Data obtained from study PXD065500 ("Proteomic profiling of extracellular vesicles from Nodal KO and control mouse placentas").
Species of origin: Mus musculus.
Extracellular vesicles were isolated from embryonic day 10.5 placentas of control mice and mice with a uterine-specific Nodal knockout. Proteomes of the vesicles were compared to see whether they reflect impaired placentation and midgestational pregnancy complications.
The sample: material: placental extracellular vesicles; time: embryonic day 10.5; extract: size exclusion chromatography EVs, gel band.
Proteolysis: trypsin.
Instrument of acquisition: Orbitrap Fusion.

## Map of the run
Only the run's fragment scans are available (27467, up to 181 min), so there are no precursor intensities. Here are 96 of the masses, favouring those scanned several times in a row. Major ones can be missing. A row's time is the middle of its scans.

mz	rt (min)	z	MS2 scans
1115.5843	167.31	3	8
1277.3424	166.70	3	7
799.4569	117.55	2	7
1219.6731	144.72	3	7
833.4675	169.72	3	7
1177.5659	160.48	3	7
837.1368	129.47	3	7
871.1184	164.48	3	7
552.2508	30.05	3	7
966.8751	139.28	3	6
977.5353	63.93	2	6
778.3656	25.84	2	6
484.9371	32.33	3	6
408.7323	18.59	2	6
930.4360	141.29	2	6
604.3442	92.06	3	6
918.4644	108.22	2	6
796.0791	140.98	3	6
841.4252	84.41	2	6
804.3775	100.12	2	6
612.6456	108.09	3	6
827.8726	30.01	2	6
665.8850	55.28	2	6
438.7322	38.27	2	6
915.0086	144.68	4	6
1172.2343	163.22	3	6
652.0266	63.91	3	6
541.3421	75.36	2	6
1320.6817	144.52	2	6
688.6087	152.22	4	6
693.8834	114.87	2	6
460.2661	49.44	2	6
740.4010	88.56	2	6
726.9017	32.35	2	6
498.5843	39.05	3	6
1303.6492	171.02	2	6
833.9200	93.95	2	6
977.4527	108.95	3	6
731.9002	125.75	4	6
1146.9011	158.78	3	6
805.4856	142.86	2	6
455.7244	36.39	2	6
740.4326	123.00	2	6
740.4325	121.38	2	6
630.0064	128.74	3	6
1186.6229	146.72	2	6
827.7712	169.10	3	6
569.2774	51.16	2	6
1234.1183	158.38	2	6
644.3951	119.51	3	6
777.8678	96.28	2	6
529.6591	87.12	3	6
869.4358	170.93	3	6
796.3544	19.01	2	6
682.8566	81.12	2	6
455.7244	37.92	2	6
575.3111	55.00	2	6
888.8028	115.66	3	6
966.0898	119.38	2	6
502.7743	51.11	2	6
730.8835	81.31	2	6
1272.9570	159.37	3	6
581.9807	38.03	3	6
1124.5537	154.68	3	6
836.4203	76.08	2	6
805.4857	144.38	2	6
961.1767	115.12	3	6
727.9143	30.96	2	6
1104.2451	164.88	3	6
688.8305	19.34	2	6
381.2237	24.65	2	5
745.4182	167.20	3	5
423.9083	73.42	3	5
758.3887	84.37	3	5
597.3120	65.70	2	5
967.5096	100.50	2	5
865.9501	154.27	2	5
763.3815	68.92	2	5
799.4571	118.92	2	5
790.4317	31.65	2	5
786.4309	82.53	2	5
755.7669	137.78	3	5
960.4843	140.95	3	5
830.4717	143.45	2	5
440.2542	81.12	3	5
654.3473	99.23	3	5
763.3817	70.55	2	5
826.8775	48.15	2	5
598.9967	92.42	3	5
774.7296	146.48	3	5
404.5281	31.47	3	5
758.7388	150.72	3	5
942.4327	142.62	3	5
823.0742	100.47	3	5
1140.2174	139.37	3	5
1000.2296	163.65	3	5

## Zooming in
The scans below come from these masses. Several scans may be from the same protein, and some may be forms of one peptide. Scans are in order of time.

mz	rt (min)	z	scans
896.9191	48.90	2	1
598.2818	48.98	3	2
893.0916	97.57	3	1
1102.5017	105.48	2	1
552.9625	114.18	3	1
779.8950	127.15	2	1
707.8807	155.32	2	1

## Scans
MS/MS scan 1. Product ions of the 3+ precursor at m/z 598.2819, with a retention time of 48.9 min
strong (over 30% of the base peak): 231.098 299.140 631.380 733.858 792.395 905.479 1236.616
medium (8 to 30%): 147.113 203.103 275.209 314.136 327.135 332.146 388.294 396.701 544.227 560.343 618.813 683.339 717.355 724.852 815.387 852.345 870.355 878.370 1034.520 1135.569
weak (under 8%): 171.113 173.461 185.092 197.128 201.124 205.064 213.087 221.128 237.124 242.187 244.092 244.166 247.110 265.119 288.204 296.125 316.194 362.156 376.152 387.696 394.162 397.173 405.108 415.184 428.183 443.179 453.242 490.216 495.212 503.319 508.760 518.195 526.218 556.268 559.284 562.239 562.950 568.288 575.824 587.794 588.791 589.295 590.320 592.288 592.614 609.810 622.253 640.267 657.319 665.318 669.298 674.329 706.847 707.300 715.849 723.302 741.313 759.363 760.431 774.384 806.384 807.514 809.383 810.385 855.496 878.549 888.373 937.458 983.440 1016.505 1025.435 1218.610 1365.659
Matches:
1. YYTETTEIC[+58.0055]AGDLKK (prob. 90%)
Protein: Granzyme D (Gzmd, P11033)
Explained peaks: y1 +K 147.113; y2 +K 275.209; y3 +L 388.294; y4 +D 503.319; y5 +G 560.343; y6 +A 631.380; y6 2+ 316.194; y7 +C[+58.0055] 792.395; y7 2+ 396.701; y8 +I 905.479; y8 2+ 453.242; y9 +E 1034.520; y10 +T 1135.569; y10 2+ 568.288; y11 +T 1236.616; y11 2+ 618.813; y12 +E 1365.659; y12 2+ 683.339; y13 2+ +T 733.858; y14 2+ +Y 815.387; b2 +YY 327.135; b3 +T 428.183; b7 888.373; y7-H2O 774.384; y7-H2O 2+ 387.696; y9-H2O 1016.505; y9-H2O 2+ 508.760; y10-H2O 2+ 559.284; y11-H2O 1218.610; y11-H2O 2+ 609.810; y12-H2O 2+ 674.329; y13-H2O 2+ 724.852; y14-H2O 2+ 806.384; b5-H2O 640.267; b6-H2O 741.313; b7-H2O 870.355; b8-H2O 983.440; a2 299.140; p-NH3 3+ 592.614; internal TT-H2O 185.092; internal TT 203.103; internal TE-H2O 213.087; internal TE 231.098; internal YT-CO 237.124; internal LK 242.187; internal AGD 244.092; internal YT-H2O 247.110; internal YT 265.119; internal TET-H2O 314.136; internal TET 332.146; internal YTE-H2O 376.152; internal YTE 394.162; internal C[+58.0055]AGD 405.108; internal YTET 495.212

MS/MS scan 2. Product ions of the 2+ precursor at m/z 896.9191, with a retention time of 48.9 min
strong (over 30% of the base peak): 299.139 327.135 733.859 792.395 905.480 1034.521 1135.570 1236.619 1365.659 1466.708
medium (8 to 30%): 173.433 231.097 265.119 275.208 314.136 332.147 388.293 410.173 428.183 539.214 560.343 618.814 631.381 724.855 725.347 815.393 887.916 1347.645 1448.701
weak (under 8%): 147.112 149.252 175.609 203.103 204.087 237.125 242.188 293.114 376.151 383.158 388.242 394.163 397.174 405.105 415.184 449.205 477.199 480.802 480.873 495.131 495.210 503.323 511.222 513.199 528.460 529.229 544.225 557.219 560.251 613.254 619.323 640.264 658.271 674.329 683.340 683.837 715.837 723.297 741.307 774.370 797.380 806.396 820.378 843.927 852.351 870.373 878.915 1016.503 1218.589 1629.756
Same neutral mass as scan 1, at another charge and at about the same time. Shared peaks include scan 1's y9, y10, y11, y11 2+, y12, y12 2+, y13 2+ and y14 2+.
Matches:
1. YYTETTEIC[+58.0055]AGDLKK (prob. 90%)
Protein: Granzyme D (Gzmd, P11033)
Explained peaks: y1 +K 147.112; y2 +K 275.208; y3 +L 388.293; y4 +D 503.323; y5 +G 560.343; y6 +A 631.381; y7 +C[+58.0055] 792.395; y8 +I 905.480; y9 +E 1034.521; y10 +T 1135.570; y11 +T 1236.619; y11 2+ 618.814; y12 +E 1365.659; y12 2+ 683.340; y13 +T 1466.708; y13 2+ 733.859; y14 +Y 1629.756; y14 2+ 815.393; b2 +YY 327.135; b3 +T 428.183; b5 +ET 658.271; y9-H2O 1016.503; y12-H2O 1347.645; y12-H2O 2+ 674.329; y13-H2O 1448.701; y13-H2O 2+ 724.855; y13-NH3 2+ 725.347; b3-H2O 410.173; b4-H2O 539.214; b5-H2O 640.264; b6-H2O 741.307; a2 299.139; p-H2O 2+ 887.916; internal TT 203.103; internal TE 231.097; internal YT-CO 237.125; internal LK 242.188; internal YT 265.119; internal TET-H2O 314.136; internal TET 332.147; internal YTE-H2O 376.151; internal YTE 394.163; internal C[+58.0055]AGD 405.105; internal YTET 495.210; y11 2+ iso1 619.323; y12 2+ iso1 683.837

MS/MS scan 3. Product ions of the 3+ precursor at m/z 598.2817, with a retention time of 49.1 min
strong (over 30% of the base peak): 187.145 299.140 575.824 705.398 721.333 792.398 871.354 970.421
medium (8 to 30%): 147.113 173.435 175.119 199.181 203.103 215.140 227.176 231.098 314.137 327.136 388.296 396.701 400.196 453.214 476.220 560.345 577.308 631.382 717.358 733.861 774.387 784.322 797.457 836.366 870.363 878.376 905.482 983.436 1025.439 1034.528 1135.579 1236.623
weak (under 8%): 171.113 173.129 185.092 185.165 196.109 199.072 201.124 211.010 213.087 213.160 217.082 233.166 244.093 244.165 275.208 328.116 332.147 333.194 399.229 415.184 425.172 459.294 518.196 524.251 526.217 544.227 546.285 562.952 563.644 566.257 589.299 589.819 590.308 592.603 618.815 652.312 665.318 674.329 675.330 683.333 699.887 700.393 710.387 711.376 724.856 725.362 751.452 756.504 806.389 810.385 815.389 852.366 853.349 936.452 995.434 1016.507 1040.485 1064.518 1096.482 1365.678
The same neutral mass as scan 2, at another charge and at about the same time. The peaks in common include that scan's y9, y10, y11, y11 2+, y12, y12 2+, y13 2+ and y14 2+.
Matches:
1. YYTETTEIC[+58.0055]AGDLKK (prob. 90%)
Protein: Granzyme D (Gzmd, P11033)
Explained peaks: y1 +K 147.113; y2 +K 275.208; y3 +L 388.296; y5 +GD 560.345; y6 +A 631.382; y7 +C[+58.0055] 792.398; y7 2+ 396.701; y8 +I 905.482; y9 +E 1034.528; y10 +T 1135.579; y11 +T 1236.623; y11 2+ 618.815; y12 +E 1365.678; y12 2+ 683.333; y13 2+ +T 733.861; y14 2+ +Y 815.389; b2 +YY 327.136; y7-H2O 774.387; y9-H2O 1016.507; y12-H2O 2+ 674.329; y13-H2O 2+ 724.856; y14-H2O 2+ 806.389; b7-H2O 870.363; b8-H2O 983.436; a2 299.140; a3 400.196; p-NH3 3+ 592.603; internal AGD 244.093; internal TET-H2O 314.137; internal TET 332.147; y13-H2O 2+ iso1 725.362

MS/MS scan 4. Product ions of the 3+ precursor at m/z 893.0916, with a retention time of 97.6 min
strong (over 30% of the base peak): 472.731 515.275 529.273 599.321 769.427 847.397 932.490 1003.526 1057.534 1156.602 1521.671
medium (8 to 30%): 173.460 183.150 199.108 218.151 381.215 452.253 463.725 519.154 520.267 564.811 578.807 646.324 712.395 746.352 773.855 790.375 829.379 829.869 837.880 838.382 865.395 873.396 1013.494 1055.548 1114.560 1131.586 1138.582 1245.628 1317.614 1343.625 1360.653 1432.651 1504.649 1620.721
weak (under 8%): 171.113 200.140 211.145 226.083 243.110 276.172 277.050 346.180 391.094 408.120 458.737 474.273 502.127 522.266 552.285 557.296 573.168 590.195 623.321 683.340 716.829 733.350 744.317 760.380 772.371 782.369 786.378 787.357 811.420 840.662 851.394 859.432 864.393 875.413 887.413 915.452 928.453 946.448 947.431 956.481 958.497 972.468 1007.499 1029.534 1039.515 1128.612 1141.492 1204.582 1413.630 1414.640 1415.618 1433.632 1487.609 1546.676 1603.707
Matches:
1. TPFKGDSGGPLVC[+58.0055]DNQAYGLFAYAK (prob. 90%)
Protein: Granzyme D (Gzmd, P11033)
Explained peaks: y2 +AK 218.151; y3 +Y 381.215; y4 +A 452.253; y5 +F 599.321; y6 +L 712.395; y7 +G 769.427; y8 +Y 932.490; y9 +A 1003.526; y10 +Q 1131.586; y11 +N 1245.628; y11 2+ 623.321; y12 +D 1360.653; y13 +C[+58.0055] 1521.671; y14 +V 1620.721; b2 +TP 199.108; b3 +F 346.180; b4 +K 474.273; b6 +GD 646.324; b7 +S 733.350; b8 +G 790.375; b9 +G 847.397; b10 2+ +P 472.731; b11 +L 1057.534; b11 2+ 529.273; b12 +V 1156.602; b12 2+ 578.807; b13 +C[+58.0055] 1317.614; b14 +D 1432.651; b14 2+ 716.829; b15 +N 1546.676; b15 2+ 773.855; b16 2+ +Q 837.880; b17 2+ +A 873.396; y2-H2O 200.140; y8-NH3 915.452; y10-NH3 1114.560; y12-NH3 1343.625; y13-NH3 1504.649; y14-NH3 1603.707; b8-H2O 772.371; b9-H2O 829.379; b10-H2O 2+ 463.725; b11-H2O 1039.515; b11-H2O 2+ 520.267; b12-H2O 1138.582; b14-H2O 1414.640; b14-NH3 1415.618; b17-H2O 2+ 864.393; a2 171.113; a11 1029.534; a12 1128.612; p-NH3 3+ 887.413; internal PL-CO 183.150; internal PL 211.145; internal NQ 243.110; internal FK 276.172; internal C[+58.0055]D 277.050; internal C[+58.0055]DN 391.094; internal C[+58.0055]DNQ 519.154; b16 2+ iso1 838.382; b14 iso1 1433.632

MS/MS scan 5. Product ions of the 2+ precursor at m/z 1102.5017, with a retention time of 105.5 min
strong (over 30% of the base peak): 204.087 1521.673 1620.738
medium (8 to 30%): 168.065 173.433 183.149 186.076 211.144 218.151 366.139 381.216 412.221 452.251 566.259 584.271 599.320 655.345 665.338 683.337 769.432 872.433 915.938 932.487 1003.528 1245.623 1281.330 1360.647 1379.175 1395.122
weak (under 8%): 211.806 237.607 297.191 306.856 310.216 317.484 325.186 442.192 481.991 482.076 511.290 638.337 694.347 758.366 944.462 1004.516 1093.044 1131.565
Compared with scan 4, the neutral mass is about 473.26 Da lighter. Recurring here: that scan's y7, y8, y9, y10, y11, y12, y13 and y14. Moved by the same mass: that scan's b11 to 584.271 (b7 here), b12 to 683.337 (b8 here).
Matches:
1. GDSGGPLVC[+58.0055]DNQAYGLFAYAK (prob. 90%)
Protein: Granzyme D (Gzmd, P11033)
Explained peaks: y2 +AK 218.151; y3 +Y 381.216; y4 +A 452.251; y5 +F 599.320; y7 +GL 769.432; y8 +Y 932.487; y9 +A 1003.528; y10 +Q 1131.565; y11 +N 1245.623; y12 +D 1360.647; y13 +C[+58.0055] 1521.673; y14 +V 1620.738; y16 2+ +PL 915.938; y17 2+ +G 944.462; b7 584.271; b8 +V 683.337; b7-H2O 566.259; b8-H2O 665.338; a8 655.345; internal PL-CO 183.149; internal PL 211.144; internal PLV 310.216; internal GGPL 325.186; y9 iso1 1004.516

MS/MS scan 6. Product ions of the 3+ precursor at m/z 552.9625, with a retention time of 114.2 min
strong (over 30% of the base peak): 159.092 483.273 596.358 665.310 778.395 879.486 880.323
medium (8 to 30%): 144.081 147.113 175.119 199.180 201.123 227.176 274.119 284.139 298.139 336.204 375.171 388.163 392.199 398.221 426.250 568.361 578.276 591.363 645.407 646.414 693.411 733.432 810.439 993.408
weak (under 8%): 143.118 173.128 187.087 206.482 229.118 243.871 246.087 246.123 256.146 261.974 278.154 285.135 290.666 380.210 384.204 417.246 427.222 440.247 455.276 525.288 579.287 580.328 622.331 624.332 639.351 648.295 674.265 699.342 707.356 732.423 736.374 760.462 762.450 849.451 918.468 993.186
Matches:
1. VVHFLPWISWNMK (prob. 99%)
Protein: Granzyme D (Gzmd, P11033)
Explained peaks: y1 +K 147.113; y2 +M 278.154; y3 +N 392.199; y4 +W 578.276; y5 +S 665.310; y6 +I 778.395; b3 +VVH 336.204; b4 +F 483.273; b5 +L 596.358; b6 +P 693.411; b7 +W 879.486; b7 2+ 440.247; y3-NH3 375.171; a4 455.276; a5 568.361; internal IS-CO 173.128; internal IS 201.123; internal NM 246.087; internal SW-CO 246.123; internal PW-CO 256.146; internal SW 274.119; internal PW 284.139; internal HF 285.135; internal VHF 384.204; internal SWN 388.163; internal HFL 398.221; immonium W 159.092; y4 iso1 579.287

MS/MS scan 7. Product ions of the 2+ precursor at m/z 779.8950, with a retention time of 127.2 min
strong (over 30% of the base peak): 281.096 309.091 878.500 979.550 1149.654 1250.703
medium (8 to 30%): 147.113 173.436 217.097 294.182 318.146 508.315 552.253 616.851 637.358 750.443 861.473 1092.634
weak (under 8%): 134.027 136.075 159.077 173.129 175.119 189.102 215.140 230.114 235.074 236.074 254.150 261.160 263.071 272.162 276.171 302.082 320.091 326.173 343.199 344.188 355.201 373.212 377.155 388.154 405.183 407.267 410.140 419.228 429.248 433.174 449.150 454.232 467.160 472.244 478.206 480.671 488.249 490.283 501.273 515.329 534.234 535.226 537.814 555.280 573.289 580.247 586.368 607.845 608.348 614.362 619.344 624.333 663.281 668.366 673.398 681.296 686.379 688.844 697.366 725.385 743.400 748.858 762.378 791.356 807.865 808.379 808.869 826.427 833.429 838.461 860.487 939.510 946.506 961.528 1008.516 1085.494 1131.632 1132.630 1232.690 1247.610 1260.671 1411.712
Matches:
1. FC[+58.0055]TGLTQIETLFK (prob. 90%)
Protein: Creatine kinase B-type (Ckb, Q04447)
Explained peaks: y1 +K 147.113; y2 +F 294.182; y3 +L 407.267; y4 +T 508.315; y5 +E 637.358; y6 +I 750.443; y7 +Q 878.500; y8 +T 979.550; y8 2+ 490.283; y9 +L 1092.634; y10 +G 1149.654; y11 +T 1250.703; y12 +C[+58.0055] 1411.712; b2 +FC[+58.0055] 309.091; b3 +T 410.140; b4 +G 467.160; b5 +L 580.247; b6 +T 681.296; y2-H2O 276.171; y5-H2O 619.344; y7-H2O 860.487; y7-NH3 861.473; y9-H2O 2+ 537.814; y10-NH3 1132.630; y11-H2O 1232.690; y11-H2O 2+ 616.851; b4-H2O 449.150; b6-H2O 663.281; b11-H2O 1247.610; a2 281.096; a5 552.253; internal TG 159.077; internal LT 215.140; internal TQ 230.114; internal C[+58.0055]T-CO 235.074; internal TGL-H2O 254.150; internal LF 261.160; internal C[+58.0055]T 263.071; internal TGL 272.162; internal C[+58.0055]TG-H2O 302.082; internal C[+58.0055]TG 320.091; internal IET-H2O 326.173; internal LTQ 343.199; internal IET 344.188; internal TGLT 373.212; internal C[+58.0055]TGL 433.174; internal TQIE 472.244

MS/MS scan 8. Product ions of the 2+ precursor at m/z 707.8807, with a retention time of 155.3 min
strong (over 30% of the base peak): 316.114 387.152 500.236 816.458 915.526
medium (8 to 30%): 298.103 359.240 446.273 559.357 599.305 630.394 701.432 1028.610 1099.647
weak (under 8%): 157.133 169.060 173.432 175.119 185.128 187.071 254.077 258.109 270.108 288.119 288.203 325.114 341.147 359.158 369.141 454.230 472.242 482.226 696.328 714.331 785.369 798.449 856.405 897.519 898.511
Matches:
1. EQELELLQREK (prob. 60%)
Protein: Splicing factor Cactin (Cactin, Q9CS00), if the peptide is right
Explained peaks: y7 915.526; y8 +L 1028.610; b2 +EQ 258.109; b3 +E 387.152; b4 +L 500.236; y7-H2O 897.519; b3-H2O 369.141; b4-H2O 482.226; a3 359.158; a4 472.242; y7-H2O iso1 898.511

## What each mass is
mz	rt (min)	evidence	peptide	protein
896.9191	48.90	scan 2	YYTETTEIC[+58.0055]AGDLKK	Gzmd
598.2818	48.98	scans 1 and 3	YYTETTEIC[+58.0055]AGDLKK	Gzmd
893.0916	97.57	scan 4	TPFKGDSGGPLVC[+58.0055]DNQAYGLFAYAK	Gzmd
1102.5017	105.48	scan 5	GDSGGPLVC[+58.0055]DNQAYGLFAYAK	Gzmd
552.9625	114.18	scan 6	VVHFLPWISWNMK	Gzmd
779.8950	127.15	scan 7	FC[+58.0055]TGLTQIETLFK	Ckb
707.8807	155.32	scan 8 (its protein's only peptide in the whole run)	EQELELLQREK (uncertain)	Cactin, if the peptide is right (rests on one peptide)

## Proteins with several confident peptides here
- Scans 1, 2, 3, 4, 5 and 6: 4 peptides of Granzyme D (Gzmd, P11033). These scans cover residues 185-199, 202-226 and 238-250 of its 252 residues.